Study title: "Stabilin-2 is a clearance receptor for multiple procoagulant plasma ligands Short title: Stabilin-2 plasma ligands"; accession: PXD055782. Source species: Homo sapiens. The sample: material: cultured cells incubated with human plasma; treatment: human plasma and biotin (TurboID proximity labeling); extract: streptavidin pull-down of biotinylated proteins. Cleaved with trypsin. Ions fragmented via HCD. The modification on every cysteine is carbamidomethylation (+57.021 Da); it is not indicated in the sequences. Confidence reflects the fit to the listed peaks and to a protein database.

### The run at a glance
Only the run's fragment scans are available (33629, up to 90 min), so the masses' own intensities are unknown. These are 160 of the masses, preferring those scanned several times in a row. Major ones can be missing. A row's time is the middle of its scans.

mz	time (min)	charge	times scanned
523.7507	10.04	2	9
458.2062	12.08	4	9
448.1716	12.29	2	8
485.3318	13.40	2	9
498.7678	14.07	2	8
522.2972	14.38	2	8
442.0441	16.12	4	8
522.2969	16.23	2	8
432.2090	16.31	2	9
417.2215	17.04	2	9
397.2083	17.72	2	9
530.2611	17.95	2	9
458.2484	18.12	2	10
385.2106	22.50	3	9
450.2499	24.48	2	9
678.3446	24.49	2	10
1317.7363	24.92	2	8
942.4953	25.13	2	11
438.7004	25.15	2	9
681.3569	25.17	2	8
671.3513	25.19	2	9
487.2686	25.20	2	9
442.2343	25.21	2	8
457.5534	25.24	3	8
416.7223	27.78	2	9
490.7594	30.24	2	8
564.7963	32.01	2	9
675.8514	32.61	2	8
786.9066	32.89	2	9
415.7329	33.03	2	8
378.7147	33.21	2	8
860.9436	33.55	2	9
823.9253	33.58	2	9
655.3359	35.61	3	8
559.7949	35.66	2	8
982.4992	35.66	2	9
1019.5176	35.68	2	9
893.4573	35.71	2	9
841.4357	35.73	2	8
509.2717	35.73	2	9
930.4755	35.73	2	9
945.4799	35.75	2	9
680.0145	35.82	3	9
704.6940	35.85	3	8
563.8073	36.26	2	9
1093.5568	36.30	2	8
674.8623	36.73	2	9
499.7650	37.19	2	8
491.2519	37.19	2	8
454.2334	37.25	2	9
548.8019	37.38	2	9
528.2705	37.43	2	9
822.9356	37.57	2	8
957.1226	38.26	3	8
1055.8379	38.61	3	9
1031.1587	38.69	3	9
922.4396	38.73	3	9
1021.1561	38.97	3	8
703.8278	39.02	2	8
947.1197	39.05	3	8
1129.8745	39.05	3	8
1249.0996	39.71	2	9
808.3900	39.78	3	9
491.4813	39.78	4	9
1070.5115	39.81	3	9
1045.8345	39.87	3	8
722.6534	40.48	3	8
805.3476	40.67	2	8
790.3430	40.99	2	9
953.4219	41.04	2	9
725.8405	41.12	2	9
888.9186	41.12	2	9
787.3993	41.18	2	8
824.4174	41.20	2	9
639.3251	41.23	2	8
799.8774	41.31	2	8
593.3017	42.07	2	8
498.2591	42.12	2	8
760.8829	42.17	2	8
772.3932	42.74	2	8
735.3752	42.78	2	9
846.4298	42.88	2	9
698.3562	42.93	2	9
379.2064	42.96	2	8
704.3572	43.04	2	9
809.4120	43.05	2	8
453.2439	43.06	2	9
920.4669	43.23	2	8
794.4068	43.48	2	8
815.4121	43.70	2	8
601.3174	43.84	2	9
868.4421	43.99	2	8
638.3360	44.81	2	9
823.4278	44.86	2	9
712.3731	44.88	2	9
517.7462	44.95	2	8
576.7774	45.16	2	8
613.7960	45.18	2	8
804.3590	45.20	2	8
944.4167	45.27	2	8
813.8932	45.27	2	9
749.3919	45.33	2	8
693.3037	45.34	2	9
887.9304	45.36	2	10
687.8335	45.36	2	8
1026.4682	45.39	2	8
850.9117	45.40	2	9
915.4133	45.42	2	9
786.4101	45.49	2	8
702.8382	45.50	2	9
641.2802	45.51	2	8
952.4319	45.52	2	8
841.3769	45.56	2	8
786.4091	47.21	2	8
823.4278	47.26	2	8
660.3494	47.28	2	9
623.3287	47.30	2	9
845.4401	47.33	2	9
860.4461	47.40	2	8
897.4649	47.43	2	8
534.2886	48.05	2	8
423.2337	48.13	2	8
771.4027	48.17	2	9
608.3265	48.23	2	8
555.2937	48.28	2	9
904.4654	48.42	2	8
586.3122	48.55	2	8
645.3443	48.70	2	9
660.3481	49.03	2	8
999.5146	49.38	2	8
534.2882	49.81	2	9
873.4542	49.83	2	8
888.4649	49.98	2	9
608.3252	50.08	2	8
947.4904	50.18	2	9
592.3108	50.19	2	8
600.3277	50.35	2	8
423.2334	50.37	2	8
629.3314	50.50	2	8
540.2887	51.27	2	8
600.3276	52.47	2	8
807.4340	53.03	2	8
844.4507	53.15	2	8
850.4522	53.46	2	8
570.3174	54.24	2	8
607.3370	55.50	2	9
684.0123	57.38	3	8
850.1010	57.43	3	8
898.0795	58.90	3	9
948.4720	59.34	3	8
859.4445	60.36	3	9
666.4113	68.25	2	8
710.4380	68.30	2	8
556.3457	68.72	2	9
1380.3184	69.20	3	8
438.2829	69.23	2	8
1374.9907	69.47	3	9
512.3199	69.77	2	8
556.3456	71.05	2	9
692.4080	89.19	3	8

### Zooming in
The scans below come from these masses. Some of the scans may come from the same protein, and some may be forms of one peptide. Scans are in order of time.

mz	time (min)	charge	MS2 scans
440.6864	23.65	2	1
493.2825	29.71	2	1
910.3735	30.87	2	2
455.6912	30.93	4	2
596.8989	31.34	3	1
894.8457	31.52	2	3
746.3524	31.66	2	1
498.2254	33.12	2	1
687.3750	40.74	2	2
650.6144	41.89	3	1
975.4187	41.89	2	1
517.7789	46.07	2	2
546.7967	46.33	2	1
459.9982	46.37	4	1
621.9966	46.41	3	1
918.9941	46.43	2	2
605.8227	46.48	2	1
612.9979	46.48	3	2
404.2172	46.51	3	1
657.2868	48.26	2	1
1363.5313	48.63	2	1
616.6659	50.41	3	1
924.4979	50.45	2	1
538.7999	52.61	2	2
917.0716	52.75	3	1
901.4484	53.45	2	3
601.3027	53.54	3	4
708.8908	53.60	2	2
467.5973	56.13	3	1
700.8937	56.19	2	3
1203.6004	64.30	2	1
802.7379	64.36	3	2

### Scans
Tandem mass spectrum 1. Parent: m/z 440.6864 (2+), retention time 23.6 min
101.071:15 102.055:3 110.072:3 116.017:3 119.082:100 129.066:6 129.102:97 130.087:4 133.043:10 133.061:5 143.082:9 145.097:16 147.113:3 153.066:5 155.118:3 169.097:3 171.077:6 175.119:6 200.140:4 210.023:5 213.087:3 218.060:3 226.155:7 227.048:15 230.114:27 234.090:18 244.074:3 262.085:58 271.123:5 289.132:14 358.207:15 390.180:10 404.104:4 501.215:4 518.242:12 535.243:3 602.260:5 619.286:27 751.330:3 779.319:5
Putative peptide: TCTCKPN (prob. 0.99)
Explained peaks: 133.043 (C(cam) immonium), 133.061 (y1), 213.087 (y2-NH3), 230.114 (y2), 234.090 (a2), 244.074 (b2-H2O), 262.085 (b2), 358.207 (y3), 390.180 (internal-TCK), 501.215 (y4-NH3), 518.242 (y4), 602.260 (y5-NH3), 619.286 (y5), 779.319 (y6)

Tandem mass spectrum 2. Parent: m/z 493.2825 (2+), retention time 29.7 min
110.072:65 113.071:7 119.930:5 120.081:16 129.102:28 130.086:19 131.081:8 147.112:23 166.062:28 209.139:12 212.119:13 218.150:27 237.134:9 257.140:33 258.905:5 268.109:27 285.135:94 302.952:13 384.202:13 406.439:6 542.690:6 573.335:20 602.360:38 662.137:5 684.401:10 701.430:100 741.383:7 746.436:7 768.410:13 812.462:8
Putative peptide: FHVIRDAK (prob. 0.95)
Explained peaks: 110.072 (H immonium), 120.081 (F immonium), 129.102 (y1-H2O), 130.086 (y1-NH3), 147.112 (y1), 209.139 (internal-HV-CO), 218.150 (y2), 237.134 (internal-HV), 257.140 (a2), 285.135 (b2), 384.202 (b3), 602.360 (y5), 684.401 (y6-NH3), 701.430 (y6), 768.410 (b6)

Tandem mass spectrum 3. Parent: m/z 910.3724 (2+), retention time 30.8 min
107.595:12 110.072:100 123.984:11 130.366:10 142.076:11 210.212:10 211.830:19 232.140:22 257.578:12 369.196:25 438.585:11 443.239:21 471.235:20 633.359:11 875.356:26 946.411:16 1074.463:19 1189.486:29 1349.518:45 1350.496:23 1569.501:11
Putative peptide: YGIHCDQACSCVHGR (prob. 0.99)
Explained peaks: 110.072 (H immonium), 232.140 (y2), 369.196 (y3), 443.239 (a4), 471.235 (b4), 875.356 (y7), 946.411 (y8), 1074.463 (y9), 1189.486 (y10), 1349.518 (y11)

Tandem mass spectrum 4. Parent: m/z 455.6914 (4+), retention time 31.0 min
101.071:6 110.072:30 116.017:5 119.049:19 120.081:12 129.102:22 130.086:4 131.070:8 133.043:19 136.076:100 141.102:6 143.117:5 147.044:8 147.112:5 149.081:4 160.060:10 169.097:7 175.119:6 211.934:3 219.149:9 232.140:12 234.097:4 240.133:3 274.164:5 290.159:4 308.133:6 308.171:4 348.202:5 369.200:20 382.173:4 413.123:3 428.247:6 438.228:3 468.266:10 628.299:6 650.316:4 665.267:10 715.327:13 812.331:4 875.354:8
The same neutral mass as scan 3, in a different charge state and at about the same time. Recurring here: scan 3's y2, y3 and y7.
Putative peptide: YGIHCDQACSCVHGR (prob. 0.99)
Explained peaks: 101.071 (Q immonium), 110.072 (H immonium), 133.043 (C(cam) immonium), 136.076 (Y immonium), 175.119 (y1), 232.140 (y2), 308.171 (internal-GIH), 369.200 (y3), 413.123 (internal-HCD), 468.266 (y4), 628.299 (y5), 715.327 (y6), 875.354 (y7)

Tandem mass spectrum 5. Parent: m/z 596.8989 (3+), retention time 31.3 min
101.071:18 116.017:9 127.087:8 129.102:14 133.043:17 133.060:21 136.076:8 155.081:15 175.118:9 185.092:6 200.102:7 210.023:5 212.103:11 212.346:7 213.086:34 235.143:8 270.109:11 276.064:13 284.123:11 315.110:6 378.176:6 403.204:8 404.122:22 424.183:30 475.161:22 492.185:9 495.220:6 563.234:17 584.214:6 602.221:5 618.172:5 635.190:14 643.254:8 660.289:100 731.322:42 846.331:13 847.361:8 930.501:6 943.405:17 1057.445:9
Putative peptide: DCQACPGGPDAPCNNR (prob. 0.99)
Explained peaks: 101.071 (Q immonium), 127.087 (internal-PG-CO), 133.043 (C(cam) immonium), 155.081 (internal-PG), 175.118 (y1), 185.092 (internal-PD-CO), 200.102 (internal-QA), 212.103 (internal-PGG), 213.086 (internal-PD), 270.109 (internal-GPD), 276.064 (b2), 284.123 (internal-PDA), 315.110 (internal-CPG), 403.204 (y3), 404.122 (b3), 424.183 (internal-PGGPD), 475.161 (b4), 495.220 (internal-PGGPDA), 563.234 (y4), 635.190 (b5), 643.254 (y5-NH3), 660.289 (y5), 731.322 (y6), 943.405 (y8), 1057.445 (y10)

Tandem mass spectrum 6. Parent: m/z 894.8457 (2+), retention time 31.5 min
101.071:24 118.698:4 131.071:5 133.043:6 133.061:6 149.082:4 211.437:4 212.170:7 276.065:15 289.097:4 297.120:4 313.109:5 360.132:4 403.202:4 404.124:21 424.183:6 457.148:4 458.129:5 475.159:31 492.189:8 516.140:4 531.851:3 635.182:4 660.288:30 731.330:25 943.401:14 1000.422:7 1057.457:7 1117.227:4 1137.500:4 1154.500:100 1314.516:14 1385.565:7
The same neutral mass as scan 5, in a different charge state and at about the same time. The peaks in common include scan 5's b3, b4, b5, y3, y5, y6, y8 and y10.
Putative peptide: DCQACPGGPDAPCNNR (prob. 0.99)
Explained peaks: 101.071 (Q immonium), 133.043 (C(cam) immonium), 276.065 (b2), 289.097 (internal-CQ), 360.132 (internal-CQA), 403.202 (y3), 404.124 (b3), 424.183 (internal-PGGPD), 457.148 (b4-H2O), 458.129 (b4-NH3), 475.159 (b4), 635.182 (b5), 660.288 (y5), 731.330 (y6), 943.401 (y8), 1000.422 (y9), 1057.457 (y10), 1154.500 (y11), 1314.516 (y12), 1385.565 (y13)

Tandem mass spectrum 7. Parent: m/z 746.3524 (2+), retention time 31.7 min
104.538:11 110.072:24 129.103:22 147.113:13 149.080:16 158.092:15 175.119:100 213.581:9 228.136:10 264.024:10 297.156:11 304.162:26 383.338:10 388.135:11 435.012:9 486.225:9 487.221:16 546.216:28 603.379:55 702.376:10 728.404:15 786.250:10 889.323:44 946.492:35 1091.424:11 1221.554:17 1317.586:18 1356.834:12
Putative peptide: NRCDNNDTTIIR (prob. 0.90)
Explained peaks: 158.092 (y1-NH3), 175.119 (y1), 546.216 (b4), 603.379 (y5), 889.323 (b7), 946.492 (y8), 1091.424 (b9), 1221.554 (y10), 1317.586 (b11)

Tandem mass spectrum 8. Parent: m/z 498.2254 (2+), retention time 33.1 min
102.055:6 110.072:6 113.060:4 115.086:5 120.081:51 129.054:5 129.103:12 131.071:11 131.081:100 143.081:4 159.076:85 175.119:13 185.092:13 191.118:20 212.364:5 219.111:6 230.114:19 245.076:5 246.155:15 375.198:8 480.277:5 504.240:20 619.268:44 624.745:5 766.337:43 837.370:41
Putative peptide: SAAFDEEAR (prob. 0.99)
Explained peaks: 102.055 (E immonium), 115.086 (internal-AA-CO), 120.081 (F immonium), 131.081 (a2), 143.081 (internal-AA), 159.076 (b2), 175.119 (y1), 191.118 (internal-AF-CO), 219.111 (internal-AF), 230.114 (b3), 245.076 (internal-DE), 246.155 (y2), 375.198 (y3), 504.240 (y4), 619.268 (y5), 766.337 (y6), 837.370 (y7)

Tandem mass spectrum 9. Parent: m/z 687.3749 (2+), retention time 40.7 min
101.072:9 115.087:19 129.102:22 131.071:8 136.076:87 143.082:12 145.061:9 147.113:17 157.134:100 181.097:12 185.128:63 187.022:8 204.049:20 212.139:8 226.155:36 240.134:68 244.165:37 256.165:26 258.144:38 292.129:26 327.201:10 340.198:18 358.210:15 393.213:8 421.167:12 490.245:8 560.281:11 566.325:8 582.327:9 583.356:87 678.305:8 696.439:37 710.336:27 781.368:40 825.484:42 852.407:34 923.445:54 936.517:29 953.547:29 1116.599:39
Putative peptide: GSIYQELPKNPK (prob. 0.99)
Explained peaks: 101.072 (Q immonium), 129.102 (y1-H2O), 136.076 (Y immonium), 145.061 (b2), 147.113 (y1), 226.155 (y2-H2O), 240.134 (b3-H2O), 244.165 (y2), 258.144 (b3), 292.129 (internal-YQ), 340.198 (y3-H2O), 358.210 (y3), 566.325 (y5-NH3), 583.356 (y5), 678.305 (b6), 696.439 (y6), 825.484 (y7), 936.517 (y8-NH3), 953.547 (y8), 1116.599 (y9)

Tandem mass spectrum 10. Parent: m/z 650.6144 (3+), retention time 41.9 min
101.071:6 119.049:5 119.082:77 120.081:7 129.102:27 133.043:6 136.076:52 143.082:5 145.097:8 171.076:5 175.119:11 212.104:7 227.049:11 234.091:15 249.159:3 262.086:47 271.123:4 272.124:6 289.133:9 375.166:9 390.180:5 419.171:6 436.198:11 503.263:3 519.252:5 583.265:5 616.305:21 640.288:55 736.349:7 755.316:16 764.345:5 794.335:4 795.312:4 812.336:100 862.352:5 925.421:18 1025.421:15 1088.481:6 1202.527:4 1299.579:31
Compared with scan 1, this peptide measures about 1069.46 Da heavier. Recurring here: that scan's b2. Moved by the same mass: scan 1's y1 to 1202.527 (y10 here), y2 to 1299.579 (y11 here).
Putative peptide: TCTCKPNYIGDGFTCR (prob. 0.99)
Explained peaks: 120.081 (F immonium), 133.043 (C(cam) immonium), 136.076 (Y immonium), 175.119 (y1), 212.104 (internal-PN), 234.091 (a2), 262.086 (b2), 289.133 (internal-CK), 375.166 (internal-PNY), 390.180 (internal-TCK), 419.171 (y3-NH3), 436.198 (y3), 503.263 (internal-KPNY), 583.265 (y4), 640.288 (y5), 755.316 (y6), 795.312 (y7-NH3), 812.336 (y7), 862.352 (b7), 925.421 (y8), 1025.421 (b8), 1088.481 (y9), 1202.527 (y10), 1299.579 (y11)

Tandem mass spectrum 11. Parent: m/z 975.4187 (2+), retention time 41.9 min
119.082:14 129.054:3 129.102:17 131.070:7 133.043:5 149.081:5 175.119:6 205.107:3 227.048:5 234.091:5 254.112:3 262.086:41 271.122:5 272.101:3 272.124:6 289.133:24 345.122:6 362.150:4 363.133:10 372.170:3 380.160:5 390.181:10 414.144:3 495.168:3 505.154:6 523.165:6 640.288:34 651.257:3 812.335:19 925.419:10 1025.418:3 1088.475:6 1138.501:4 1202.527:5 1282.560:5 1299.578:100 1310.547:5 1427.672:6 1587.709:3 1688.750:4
Same neutral mass as scan 10, in a different charge state and at about the same time. The peaks in common include that scan's b8, y1, y5, y7, y8, y9, y10 and y11.
Putative peptide: TCTCKPNYIGDGFTCR (prob. 0.99)
Explained peaks: 133.043 (C(cam) immonium), 175.119 (y1), 234.091 (a2), 262.086 (b2), 289.133 (internal-CK), 345.122 (b3-H2O), 363.133 (b3), 372.170 (internal-TCK-H2O), 390.181 (internal-TCK), 495.168 (a4), 505.154 (b4-H2O), 523.165 (b4), 640.288 (y5), 651.257 (b5), 812.335 (y7), 925.419 (y8), 1025.418 (b8), 1088.475 (y9), 1138.501 (b9), 1202.527 (y10), 1282.560 (y11-NH3), 1299.578 (y11), 1310.547 (b11), 1427.672 (y12), 1587.709 (y13), 1688.750 (y14)

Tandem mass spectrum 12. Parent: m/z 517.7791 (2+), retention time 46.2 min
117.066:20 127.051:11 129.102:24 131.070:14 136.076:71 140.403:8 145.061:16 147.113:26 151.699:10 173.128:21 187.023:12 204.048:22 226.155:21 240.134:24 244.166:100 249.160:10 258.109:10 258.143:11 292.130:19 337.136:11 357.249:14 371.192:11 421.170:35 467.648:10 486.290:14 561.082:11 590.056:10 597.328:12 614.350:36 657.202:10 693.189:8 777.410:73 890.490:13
Against scan 9, this peptide measures about 339.19 Da lighter. The peaks in common include scan 9's b2, b3, y1 and y2. Shifted by that mass: that scan's y6 to 357.249 (y3 here), y7 to 486.290 (y4 here), y8 to 614.350 (y5 here), y9 to 777.410 (y6 here).
Putative peptide: GSIYQELPK (prob. 0.99)
Explained peaks: 117.066 (a2), 127.051 (b2-H2O), 129.102 (y1-H2O), 136.076 (Y immonium), 145.061 (b2), 147.113 (y1), 226.155 (y2-H2O), 240.134 (b3-H2O), 244.166 (y2), 258.109 (internal-QE), 258.143 (b3), 292.130 (internal-YQ), 357.249 (y3), 371.192 (internal-QEL), 421.170 (internal-YQE), 486.290 (y4), 597.328 (y5-NH3), 614.350 (y5), 777.410 (y6), 890.490 (y7)

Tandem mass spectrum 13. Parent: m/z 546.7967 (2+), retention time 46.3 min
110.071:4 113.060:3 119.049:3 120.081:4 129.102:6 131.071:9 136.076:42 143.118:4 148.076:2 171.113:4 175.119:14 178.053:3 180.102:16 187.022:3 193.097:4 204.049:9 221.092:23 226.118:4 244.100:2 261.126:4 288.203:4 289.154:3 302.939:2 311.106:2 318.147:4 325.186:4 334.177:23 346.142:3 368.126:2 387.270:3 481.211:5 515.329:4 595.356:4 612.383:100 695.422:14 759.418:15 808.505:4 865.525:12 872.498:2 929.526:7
Putative peptide: YGLM(+15.99)PQVLR (prob. 0.99)
Explained peaks: 136.076 (Y immonium), 143.118 (internal-GL-CO), 171.113 (internal-GL), 175.119 (y1), 193.097 (a2), 221.092 (b2), 226.118 (internal-PQ), 261.126 (internal-LM(+15.99)), 288.203 (y2), 318.147 (internal-GLM(+15.99)), 325.186 (internal-PQV), 334.177 (b3), 387.270 (y3), 481.211 (b4), 515.329 (y4), 595.356 (y5-NH3), 612.383 (y5), 695.422 (y6-CH4SO), 759.418 (y6), 808.505 (y7-CH4SO), 865.525 (y8-CH4SO), 872.498 (y7), 929.526 (y8)

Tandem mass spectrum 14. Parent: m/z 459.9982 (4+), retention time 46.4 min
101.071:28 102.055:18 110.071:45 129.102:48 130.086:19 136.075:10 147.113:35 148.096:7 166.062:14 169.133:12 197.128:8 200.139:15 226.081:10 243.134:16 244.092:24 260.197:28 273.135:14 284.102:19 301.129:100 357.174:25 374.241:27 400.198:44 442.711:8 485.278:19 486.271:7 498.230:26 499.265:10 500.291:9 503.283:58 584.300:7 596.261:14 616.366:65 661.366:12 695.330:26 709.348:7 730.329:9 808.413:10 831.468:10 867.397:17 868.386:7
Putative peptide: YHVVACHQLLLENLK (prob. 0.99)
Explained peaks: 101.071 (Q immonium), 102.055 (E immonium), 110.071 (H immonium), 129.102 (y1-H2O), 130.086 (y1-NH3), 136.075 (Y immonium), 147.113 (y1), 226.081 (internal-EN-H2O), 243.134 (internal-LE), 244.092 (internal-EN), 260.197 (y2), 273.135 (a2), 301.129 (b2), 357.174 (internal-LEN), 374.241 (y3), 400.198 (b3), 498.230 (b8++), 499.265 (b4), 503.283 (y4), 616.366 (y5), 730.329 (b6), 867.397 (b7)

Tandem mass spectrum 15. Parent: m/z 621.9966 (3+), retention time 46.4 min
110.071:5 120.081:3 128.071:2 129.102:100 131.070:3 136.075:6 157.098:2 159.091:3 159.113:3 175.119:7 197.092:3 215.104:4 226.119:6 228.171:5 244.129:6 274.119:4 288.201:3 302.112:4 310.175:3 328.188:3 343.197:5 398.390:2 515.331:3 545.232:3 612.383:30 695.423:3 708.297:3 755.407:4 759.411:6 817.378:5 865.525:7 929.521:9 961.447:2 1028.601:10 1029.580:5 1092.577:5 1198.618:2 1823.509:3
Compared with scan 13, the neutral mass is about 771.39 Da heavier. Recurring here: scan 13's y1, y2, y4, y5, y6 and y8.
Putative peptide: VKDWDKYGLM(+15.99)PQVLR (prob. 0.99)
Explained peaks: 136.075 (Y immonium), 159.091 (W immonium), 175.119 (y1), 228.171 (b2), 288.201 (y2), 343.197 (b3), 515.331 (y4), 545.232 (internal-KDWD), 612.383 (y5), 695.423 (y6-CH4SO), 759.411 (y6), 865.525 (y8-CH4SO), 929.521 (y8), 1092.577 (y9)

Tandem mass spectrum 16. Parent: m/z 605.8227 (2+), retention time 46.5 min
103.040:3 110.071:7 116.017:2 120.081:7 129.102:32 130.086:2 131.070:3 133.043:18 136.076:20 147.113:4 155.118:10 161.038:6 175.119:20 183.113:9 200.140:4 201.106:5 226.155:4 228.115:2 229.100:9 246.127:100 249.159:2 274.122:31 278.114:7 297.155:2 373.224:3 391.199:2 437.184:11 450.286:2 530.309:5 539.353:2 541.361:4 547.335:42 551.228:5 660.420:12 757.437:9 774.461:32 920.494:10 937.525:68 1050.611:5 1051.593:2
Putative peptide: CLYNLPFKR (prob. 0.99)
Explained peaks: 120.081 (F immonium), 133.043 (a1), 136.076 (Y immonium), 175.119 (y1), 246.127 (a2), 274.122 (b2), 278.114 (internal-YN), 373.224 (internal-PFK), 391.199 (internal-LYN), 437.184 (b3), 450.286 (y3), 530.309 (y4-NH3), 547.335 (y4), 551.228 (b4), 660.420 (y5), 757.437 (y6-NH3), 774.461 (y6), 920.494 (y7-NH3), 937.525 (y7), 1050.611 (y8)

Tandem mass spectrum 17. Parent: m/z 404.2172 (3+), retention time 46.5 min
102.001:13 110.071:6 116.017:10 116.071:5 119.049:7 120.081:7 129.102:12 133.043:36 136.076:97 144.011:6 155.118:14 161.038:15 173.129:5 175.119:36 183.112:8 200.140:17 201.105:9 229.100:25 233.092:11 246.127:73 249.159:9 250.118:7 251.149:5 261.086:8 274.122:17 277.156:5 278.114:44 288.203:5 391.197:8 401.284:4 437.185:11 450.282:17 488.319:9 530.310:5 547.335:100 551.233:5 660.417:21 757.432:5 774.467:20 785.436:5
The same neutral mass as scan 16, in a different charge state and at about the same time. Shared peaks include scan 16's b2, b3, b4, y1, y3, y4, y5 and y6.
Putative peptide: CLYNLPFKR (prob. 0.99)
Explained peaks: 120.081 (F immonium), 133.043 (a1), 136.076 (Y immonium), 175.119 (y1), 246.127 (a2), 249.159 (internal-LY-CO), 250.118 (internal-YN-CO), 274.122 (b2), 277.156 (internal-LY), 278.114 (internal-YN), 391.197 (internal-LYN), 437.185 (b3), 450.282 (y3), 530.310 (y4-NH3), 547.335 (y4), 551.233 (b4), 660.417 (y5), 757.432 (y6-NH3), 774.467 (y6)

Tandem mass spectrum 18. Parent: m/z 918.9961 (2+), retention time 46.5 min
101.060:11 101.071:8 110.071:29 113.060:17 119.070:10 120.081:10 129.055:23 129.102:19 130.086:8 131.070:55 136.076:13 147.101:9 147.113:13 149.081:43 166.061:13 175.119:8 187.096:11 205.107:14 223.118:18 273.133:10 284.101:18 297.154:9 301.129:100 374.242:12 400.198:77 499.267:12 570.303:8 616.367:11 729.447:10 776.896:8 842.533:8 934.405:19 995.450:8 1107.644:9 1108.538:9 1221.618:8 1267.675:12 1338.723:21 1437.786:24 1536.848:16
The same neutral mass as scan 14, in a different charge state and at about the same time. Recurring here: that scan's b2, b3, b4, y1, y3 and y5.
Putative peptide: YHVVACHQLLLENLK (prob. 0.99)
Explained peaks: 101.071 (Q immonium), 110.071 (H immonium), 129.102 (y1-H2O), 130.086 (y1-NH3), 136.076 (Y immonium), 147.113 (y1), 273.133 (a2), 301.129 (b2), 374.242 (y3), 400.198 (b3), 499.267 (b4), 570.303 (b5), 616.367 (y5), 729.447 (y6), 842.533 (y7), 995.450 (b8), 1107.644 (y9), 1108.538 (b9), 1221.618 (b10), 1267.675 (y10), 1338.723 (y11), 1437.786 (y12), 1536.848 (y13)

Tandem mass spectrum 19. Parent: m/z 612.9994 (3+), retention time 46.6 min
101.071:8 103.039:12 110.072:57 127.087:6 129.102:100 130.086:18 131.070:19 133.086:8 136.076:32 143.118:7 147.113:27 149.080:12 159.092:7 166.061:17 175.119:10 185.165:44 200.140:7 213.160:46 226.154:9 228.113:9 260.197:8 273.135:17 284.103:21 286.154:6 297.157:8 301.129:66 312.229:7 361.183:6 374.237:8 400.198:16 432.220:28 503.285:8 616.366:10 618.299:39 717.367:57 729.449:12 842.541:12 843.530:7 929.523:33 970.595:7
The same neutral mass as scan 18, at another charge and at about the same time. Shared peaks include scan 18's b2, b3, y1, y3, y5, y6 and y7.
Putative peptide: YHVVACHQLLLENLK (prob. 0.99)
Explained peaks: 101.071 (Q immonium), 110.072 (H immonium), 129.102 (y1-H2O), 130.086 (y1-NH3), 136.076 (Y immonium), 147.113 (y1), 260.197 (y2), 273.135 (a2), 301.129 (b2), 374.237 (y3), 400.198 (b3), 503.285 (y4), 616.366 (y5), 729.449 (y6), 842.541 (y7), 970.595 (y8)

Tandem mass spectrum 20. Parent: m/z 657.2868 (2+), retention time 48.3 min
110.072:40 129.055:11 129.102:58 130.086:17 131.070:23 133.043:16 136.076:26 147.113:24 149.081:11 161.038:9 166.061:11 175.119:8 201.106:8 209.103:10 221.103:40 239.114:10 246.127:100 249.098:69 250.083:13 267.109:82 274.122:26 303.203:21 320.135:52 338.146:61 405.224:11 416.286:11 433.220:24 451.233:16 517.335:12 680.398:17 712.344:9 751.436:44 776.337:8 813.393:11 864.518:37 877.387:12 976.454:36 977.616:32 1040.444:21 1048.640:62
Putative peptide: CIYTSYFM(+15.99)GR (prob. 0.90)
Explained peaks: 133.043 (a1), 136.076 (Y immonium), 175.119 (y1), 246.127 (a2), 274.122 (b2), 712.344 (y6-CH4SO), 776.337 (y6), 813.393 (y7-CH4SO), 877.387 (y7), 976.454 (y8-CH4SO), 1040.444 (y8)
Likely interfering peptide: EHALLAYTLGVK, charge 2, m/z 657.87; its peaks: 147.113 (y1), 267.109 (b2), 303.203 (y3), 338.146 (b3), 416.286 (y4), 451.233 (b4), 517.335 (y5), 680.398 (y6), 751.436 (y7), 864.518 (y8), 1048.640 (y10)

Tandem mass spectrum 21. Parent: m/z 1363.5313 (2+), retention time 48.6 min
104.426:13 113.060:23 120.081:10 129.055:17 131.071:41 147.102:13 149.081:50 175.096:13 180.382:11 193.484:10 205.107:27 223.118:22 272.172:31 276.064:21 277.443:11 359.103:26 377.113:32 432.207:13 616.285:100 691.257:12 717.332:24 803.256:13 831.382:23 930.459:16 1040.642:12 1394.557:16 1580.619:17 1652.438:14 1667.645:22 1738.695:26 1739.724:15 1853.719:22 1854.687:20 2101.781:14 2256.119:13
Putative peptide: CDTFTTFDASGECGSCVNTPSCPR (prob. 0.99)
Explained peaks: 120.081 (F immonium), 272.172 (y2), 276.064 (b2), 359.103 (b3-H2O), 377.113 (b3), 432.207 (y3), 616.285 (y5), 717.332 (y6), 831.382 (y7), 930.459 (y8), 1394.557 (y12), 1580.619 (y14), 1667.645 (y15), 1738.695 (y16), 1853.719 (y17)

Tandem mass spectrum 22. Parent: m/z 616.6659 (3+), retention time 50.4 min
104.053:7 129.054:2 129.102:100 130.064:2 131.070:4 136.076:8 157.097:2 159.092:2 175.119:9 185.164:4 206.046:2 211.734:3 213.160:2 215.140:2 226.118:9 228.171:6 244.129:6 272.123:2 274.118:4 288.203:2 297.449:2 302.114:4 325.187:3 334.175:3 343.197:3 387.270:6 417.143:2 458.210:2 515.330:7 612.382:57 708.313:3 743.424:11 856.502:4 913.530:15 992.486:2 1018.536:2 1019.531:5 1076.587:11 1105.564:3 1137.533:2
Relative to scan 15, the neutral mass is about 15.99 Da lighter. Recurring here: scan 15's b2, b3, y1, y2, y4 and y5. Shifted by that mass: that scan's y6 to 743.424, y8 to 913.530, y9 to 1076.587.
Putative peptide: VKDWDKYGLMPQVLR (prob. 0.99)
Explained peaks: 104.053 (M immonium), 136.076 (Y immonium), 159.092 (W immonium), 175.119 (y1), 185.164 (internal-VL-CO), 213.160 (internal-VL), 226.118 (internal-PQ), 228.171 (b2), 244.129 (internal-KD), 274.118 (internal-DW-CO), 288.203 (y2), 302.114 (internal-DW), 325.187 (b3-H2O), 334.175 (internal-YGL), 343.197 (b3), 387.270 (y3), 417.143 (internal-DWD), 515.330 (y4), 612.382 (y5), 743.424 (y6), 856.502 (y7), 913.530 (y8), 992.486 (b8), 1076.587 (y9), 1105.564 (b9)

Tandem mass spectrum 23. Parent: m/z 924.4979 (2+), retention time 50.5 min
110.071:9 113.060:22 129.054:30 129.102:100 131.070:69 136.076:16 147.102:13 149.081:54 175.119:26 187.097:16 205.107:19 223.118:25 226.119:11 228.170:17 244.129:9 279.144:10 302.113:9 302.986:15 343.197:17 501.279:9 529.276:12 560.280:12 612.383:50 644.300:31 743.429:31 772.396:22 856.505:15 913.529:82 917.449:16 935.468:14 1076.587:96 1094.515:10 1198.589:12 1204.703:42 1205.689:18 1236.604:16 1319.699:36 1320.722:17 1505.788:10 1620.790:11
The same neutral mass as scan 22, in a different charge state and at about the same time. Shared peaks include scan 22's b2, b3, y1, y5, y6, y7, y8 and y9.
Putative peptide: VKDWDKYGLMPQVLR (prob. 0.99)
Explained peaks: 136.076 (Y immonium), 175.119 (y1), 226.119 (internal-PQ), 228.170 (b2), 244.129 (internal-KD), 302.113 (internal-DW), 343.197 (b3), 501.279 (a4), 529.276 (b4), 612.383 (y5), 644.300 (b5), 743.429 (y6), 772.396 (b6), 856.505 (y7), 913.529 (y8), 917.449 (b7-H2O), 935.468 (b7), 1076.587 (y9), 1236.604 (b10), 1319.699 (y11), 1505.788 (y12)

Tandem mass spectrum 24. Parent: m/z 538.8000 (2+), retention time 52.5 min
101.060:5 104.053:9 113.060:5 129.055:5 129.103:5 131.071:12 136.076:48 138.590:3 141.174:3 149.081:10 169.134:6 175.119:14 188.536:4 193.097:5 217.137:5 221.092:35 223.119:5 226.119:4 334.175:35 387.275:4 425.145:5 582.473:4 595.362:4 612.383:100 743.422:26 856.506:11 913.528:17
Against scan 13, the neutral mass is about 15.99 Da lighter. Recurring here: that scan's b2, b3, y1, y3 and y5. Moved by the same mass: that scan's y6 to 743.422, y7 to 856.506, y8 to 913.528.
Putative peptide: YGLMPQVLR (prob. 0.99)
Explained peaks: 104.053 (M immonium), 136.076 (Y immonium), 175.119 (y1), 193.097 (a2), 221.092 (b2), 226.119 (internal-PQ), 334.175 (b3), 387.275 (y3), 595.362 (y5-NH3), 612.383 (y5), 743.422 (y6), 856.506 (y7), 913.528 (y8)

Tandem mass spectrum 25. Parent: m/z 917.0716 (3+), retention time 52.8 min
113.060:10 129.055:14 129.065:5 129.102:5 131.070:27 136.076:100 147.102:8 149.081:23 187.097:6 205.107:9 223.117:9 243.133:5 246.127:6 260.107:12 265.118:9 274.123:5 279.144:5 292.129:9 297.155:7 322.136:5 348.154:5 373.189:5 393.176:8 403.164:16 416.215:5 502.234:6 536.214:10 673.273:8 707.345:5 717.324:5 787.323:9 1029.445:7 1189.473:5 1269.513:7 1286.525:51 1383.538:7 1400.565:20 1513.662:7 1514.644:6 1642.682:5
Putative peptide: AGYTGDGIVCLEINPCLENHGGCDK (prob. 0.99)
Explained peaks: 129.065 (b2), 129.102 (y1-H2O), 136.076 (Y immonium), 243.133 (internal-LE), 260.107 (internal-VC), 265.118 (internal-YT), 274.123 (b3-H2O), 292.129 (b3), 373.189 (internal-IVC), 393.176 (b4), 403.164 (internal-CLE), 502.234 (internal-VCLE), 536.214 (y5), 673.273 (y6), 717.324 (b8-H2O), 787.323 (y7), 1029.445 (y9), 1189.473 (y10), 1269.513 (y11-NH3), 1286.525 (y11), 1383.538 (y12-NH3), 1400.565 (y12), 1513.662 (y13), 1642.682 (y14)

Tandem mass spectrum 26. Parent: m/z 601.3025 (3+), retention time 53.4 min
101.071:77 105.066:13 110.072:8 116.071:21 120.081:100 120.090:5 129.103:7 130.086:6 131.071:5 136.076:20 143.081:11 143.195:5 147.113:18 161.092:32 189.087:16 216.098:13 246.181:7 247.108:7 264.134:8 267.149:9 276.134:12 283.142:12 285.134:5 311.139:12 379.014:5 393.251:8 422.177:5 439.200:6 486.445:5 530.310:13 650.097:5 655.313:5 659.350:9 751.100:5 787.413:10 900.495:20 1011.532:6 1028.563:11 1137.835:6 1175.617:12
Putative peptide: TSQYFFQLQEHFVK (prob. 0.99)
Explained peaks: 101.071 (Q immonium), 110.072 (H immonium), 120.081 (F immonium), 129.103 (y1-H2O), 130.086 (y1-NH3), 136.076 (Y immonium), 147.113 (y1), 161.092 (a2), 189.087 (b2), 216.098 (internal-SQ), 246.181 (y2), 276.134 (internal-FQ), 283.142 (internal-YF-CO), 285.134 (internal-HF), 311.139 (internal-YF), 393.251 (y3), 439.200 (internal-QYF), 530.310 (y4), 659.350 (y5), 787.413 (y6), 900.495 (y7), 1011.532 (y8-NH3), 1028.563 (y8), 1175.617 (y9)

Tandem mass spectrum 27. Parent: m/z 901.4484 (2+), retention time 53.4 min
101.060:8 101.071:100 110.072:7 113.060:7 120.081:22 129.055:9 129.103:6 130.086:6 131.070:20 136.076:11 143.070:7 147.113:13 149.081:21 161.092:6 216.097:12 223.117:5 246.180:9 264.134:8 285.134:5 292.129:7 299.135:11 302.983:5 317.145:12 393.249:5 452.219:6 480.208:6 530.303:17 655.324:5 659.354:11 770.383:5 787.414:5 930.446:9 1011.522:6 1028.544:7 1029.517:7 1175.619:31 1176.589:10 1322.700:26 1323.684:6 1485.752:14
Same neutral mass as scan 26, at another charge and at about the same time. Recurring here: scan 26's y1, y2, y3, y4, y5, y6, y8 and y9.
Putative peptide: TSQYFFQLQEHFVK (prob. 0.99)
Explained peaks: 101.071 (Q immonium), 110.072 (H immonium), 120.081 (F immonium), 129.103 (y1-H2O), 130.086 (y1-NH3), 136.076 (Y immonium), 147.113 (y1), 161.092 (a2), 216.097 (internal-SQ), 246.180 (y2), 264.134 (internal-QY-CO), 285.134 (internal-HF), 292.129 (internal-QY), 299.135 (b3-H2O), 317.145 (b3), 393.249 (y3), 480.208 (b4), 530.303 (y4), 659.354 (y5), 770.383 (y6-NH3), 787.414 (y6), 1011.522 (y8-NH3), 1028.544 (y8), 1175.619 (y9), 1322.700 (y10), 1485.752 (y11)

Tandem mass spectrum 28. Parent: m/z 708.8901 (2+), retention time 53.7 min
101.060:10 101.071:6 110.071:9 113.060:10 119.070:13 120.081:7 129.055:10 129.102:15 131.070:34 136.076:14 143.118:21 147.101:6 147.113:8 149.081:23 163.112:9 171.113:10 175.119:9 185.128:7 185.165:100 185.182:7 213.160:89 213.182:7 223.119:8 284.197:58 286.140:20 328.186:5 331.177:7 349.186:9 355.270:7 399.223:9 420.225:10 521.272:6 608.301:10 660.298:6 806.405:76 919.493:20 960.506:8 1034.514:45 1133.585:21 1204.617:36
Putative peptide: VLAVDLPTSTAW(+15.99)K (prob. 0.90)
Explained peaks: 129.102 (y1-H2O), 143.118 (internal-AV-CO), 147.113 (y1), 171.113 (internal-AV), 185.128 (internal-LA), 185.165 (a2), 213.160 (b2), 284.197 (b3), 286.140 (internal-AVD), 328.186 (internal-VDL), 331.177 (y2-H2O), 349.186 (y2), 399.223 (internal-LAVD), 420.225 (y3), 521.272 (y4), 608.301 (y5), 660.298 (internal-PTSTAW(+15.99)), 806.405 (y7), 919.493 (y8), 1034.514 (y9), 1133.585 (y10), 1204.617 (y11)

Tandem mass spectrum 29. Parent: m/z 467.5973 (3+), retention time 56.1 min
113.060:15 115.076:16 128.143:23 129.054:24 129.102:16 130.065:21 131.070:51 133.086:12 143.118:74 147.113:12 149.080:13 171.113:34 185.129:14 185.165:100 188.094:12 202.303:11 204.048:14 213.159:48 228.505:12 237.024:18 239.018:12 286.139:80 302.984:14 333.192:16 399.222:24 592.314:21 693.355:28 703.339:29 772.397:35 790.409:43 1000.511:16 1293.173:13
Relative to scan 28, this peptide measures about 16.00 Da lighter. The peaks in common include scan 28's b2 and y1. Shifted by that mass: scan 28's y2 to 333.192, y5 to 592.314, y7 to 790.409.
Putative peptide: VLAVDLPTSTAWK (prob. 0.99)
Explained peaks: 129.102 (y1-H2O), 147.113 (y1), 185.165 (a2), 213.159 (b2), 286.139 (internal-AVD), 333.192 (y2), 399.222 (internal-LAVD), 592.314 (y5), 693.355 (y6), 772.397 (y7-H2O), 790.409 (y7), 1000.511 (y9-H2O)

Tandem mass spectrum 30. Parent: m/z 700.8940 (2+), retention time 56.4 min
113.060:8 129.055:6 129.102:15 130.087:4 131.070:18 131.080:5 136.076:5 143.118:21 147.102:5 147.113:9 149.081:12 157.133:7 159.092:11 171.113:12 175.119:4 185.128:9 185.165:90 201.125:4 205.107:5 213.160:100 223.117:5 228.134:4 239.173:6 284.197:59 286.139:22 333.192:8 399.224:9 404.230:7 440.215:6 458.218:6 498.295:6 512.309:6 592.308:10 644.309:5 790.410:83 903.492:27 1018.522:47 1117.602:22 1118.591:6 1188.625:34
Same neutral mass as scan 29, at another charge and at about the same time. Recurring here: scan 29's b2, y1, y2, y5 and y7.
Putative peptide: VLAVDLPTSTAWK (prob. 0.99)
Explained peaks: 129.102 (y1-H2O), 130.087 (y1-NH3), 143.118 (internal-AV-CO), 147.113 (y1), 157.133 (internal-LA-CO), 159.092 (W immonium), 171.113 (internal-AV), 185.128 (internal-LA), 185.165 (a2), 213.160 (b2), 284.197 (b3), 286.139 (internal-AVD), 333.192 (y2), 399.224 (internal-LAVD), 404.230 (y3), 498.295 (b5), 592.308 (y5), 644.309 (internal-PTSTAW), 790.410 (y7), 903.492 (y8), 1018.522 (y9), 1188.625 (y11)

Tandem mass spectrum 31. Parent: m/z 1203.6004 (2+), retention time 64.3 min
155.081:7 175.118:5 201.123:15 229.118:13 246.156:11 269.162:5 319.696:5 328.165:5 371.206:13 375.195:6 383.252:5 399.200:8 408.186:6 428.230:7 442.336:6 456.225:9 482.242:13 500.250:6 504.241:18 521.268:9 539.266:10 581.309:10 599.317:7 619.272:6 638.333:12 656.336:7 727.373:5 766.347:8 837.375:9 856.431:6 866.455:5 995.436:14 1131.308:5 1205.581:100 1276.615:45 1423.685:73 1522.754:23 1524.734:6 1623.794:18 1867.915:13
Compared with scan 8, this peptide measures about 1410.75 Da heavier. The peaks in common include that scan's y1, y2, y3, y4, y5 and y7.
Putative peptide: DLVGPGPFTVFAPLSAAFDEEAR (prob. 0.99)
Explained peaks: 155.081 (internal-GP), 175.118 (y1), 201.123 (a2), 229.118 (b2), 246.156 (y2), 375.195 (y3), 399.200 (internal-PGPF), 500.250 (internal-PGPFT), 504.241 (y4), 521.268 (b6-H2O), 599.317 (internal-PGPFTV), 619.272 (y5), 837.375 (y7), 995.436 (y9), 1205.581 (y11), 1276.615 (y12), 1423.685 (y13), 1522.754 (y14), 1623.794 (y15), 1867.915 (y17)

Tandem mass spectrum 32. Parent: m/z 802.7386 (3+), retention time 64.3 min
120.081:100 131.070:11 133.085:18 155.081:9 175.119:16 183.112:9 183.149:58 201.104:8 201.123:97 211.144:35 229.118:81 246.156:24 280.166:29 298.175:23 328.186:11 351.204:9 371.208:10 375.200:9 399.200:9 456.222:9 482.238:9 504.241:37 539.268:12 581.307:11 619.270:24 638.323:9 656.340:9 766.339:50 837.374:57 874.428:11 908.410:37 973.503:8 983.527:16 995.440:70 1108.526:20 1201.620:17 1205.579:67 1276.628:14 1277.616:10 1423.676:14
The same neutral mass as scan 31, at another charge and at about the same time. The peaks in common include scan 31's y2, y3, y4, y5, y7, y9, y11 and y13.
Putative peptide: DLVGPGPFTVFAPLSAAFDEEAR (prob. 0.99)
Explained peaks: 120.081 (F immonium), 155.081 (internal-GP), 175.119 (y1), 183.149 (internal-PL-CO), 201.123 (a2), 211.144 (internal-PL), 229.118 (b2), 246.156 (y2), 280.166 (internal-PLS-H2O), 298.175 (internal-PLS), 328.186 (b3), 375.200 (y3), 399.200 (internal-PGPF), 504.241 (y4), 619.270 (y5), 766.339 (y6), 837.374 (y7), 908.410 (y8), 983.527 (b10), 995.440 (y9), 1108.526 (y10), 1201.620 (b12), 1205.579 (y11), 1423.676 (y13)

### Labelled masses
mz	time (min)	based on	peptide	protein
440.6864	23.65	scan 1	TCTCKPN	STAB2
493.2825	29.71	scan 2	FHVIRDAK	STAB2
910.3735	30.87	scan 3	YGIHCDQACSCVHGR	STAB2
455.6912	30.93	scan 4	YGIHCDQACSCVHGR	STAB2
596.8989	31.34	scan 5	DCQACPGGPDAPCNNR	STAB2
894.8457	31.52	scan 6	DCQACPGGPDAPCNNR	STAB2
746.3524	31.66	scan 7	NRCDNNDTTIIR	STAB2
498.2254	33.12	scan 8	SAAFDEEAR	STAB2
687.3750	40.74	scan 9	GSIYQELPKNPK	STAB2
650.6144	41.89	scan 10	TCTCKPNYIGDGFTCR	STAB2
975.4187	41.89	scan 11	TCTCKPNYIGDGFTCR	STAB2
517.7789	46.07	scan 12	GSIYQELPK	STAB2
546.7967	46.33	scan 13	YGLM(+15.99)PQVLR	STAB2
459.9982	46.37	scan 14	YHVVACHQLLLENLK	STAB2
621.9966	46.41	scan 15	VKDWDKYGLM(+15.99)PQVLR	STAB2
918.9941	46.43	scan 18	YHVVACHQLLLENLK	STAB2
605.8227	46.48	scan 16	CLYNLPFKR	STAB2
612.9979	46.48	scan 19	YHVVACHQLLLENLK	STAB2
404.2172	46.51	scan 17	CLYNLPFKR	STAB2
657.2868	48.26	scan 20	CIYTSYFM(+15.99)GR	STAB2
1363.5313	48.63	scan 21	CDTFTTFDASGECGSCVNTPSCPR	STAB2
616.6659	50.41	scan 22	VKDWDKYGLMPQVLR	STAB2
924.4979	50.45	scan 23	VKDWDKYGLMPQVLR	STAB2
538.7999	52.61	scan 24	YGLMPQVLR	STAB2
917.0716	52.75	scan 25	AGYTGDGIVCLEINPCLENHGGCDK	STAB2
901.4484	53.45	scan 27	TSQYFFQLQEHFVK	STAB2
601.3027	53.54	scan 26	TSQYFFQLQEHFVK	STAB2
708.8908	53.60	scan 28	VLAVDLPTSTAW(+15.99)K	STAB2
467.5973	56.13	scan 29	VLAVDLPTSTAWK	STAB2
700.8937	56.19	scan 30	VLAVDLPTSTAWK	STAB2
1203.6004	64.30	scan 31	DLVGPGPFTVFAPLSAAFDEEAR	STAB2
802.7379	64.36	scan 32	DLVGPGPFTVFAPLSAAFDEEAR	STAB2

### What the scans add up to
- Scans 1, 2, 3, 4, 5, 6, 7, 8, 9, 10, 11, 12, 13, 14, 15, 16, 17, 18, 19, 20, 21, 22, 23, 24, 25, 26, 27, 28, 29, 30, 31 and 32: 19 peptides of Stabilin-2 (STAB2, Q8WWQ8). These scans cover residues 1270-1281, 1307-1316, 1391-1405, 1502-1526, 1581-1675, 1813-1833, 1890-1913, 1924-1932 and 1958-1973 of its 2551 residues.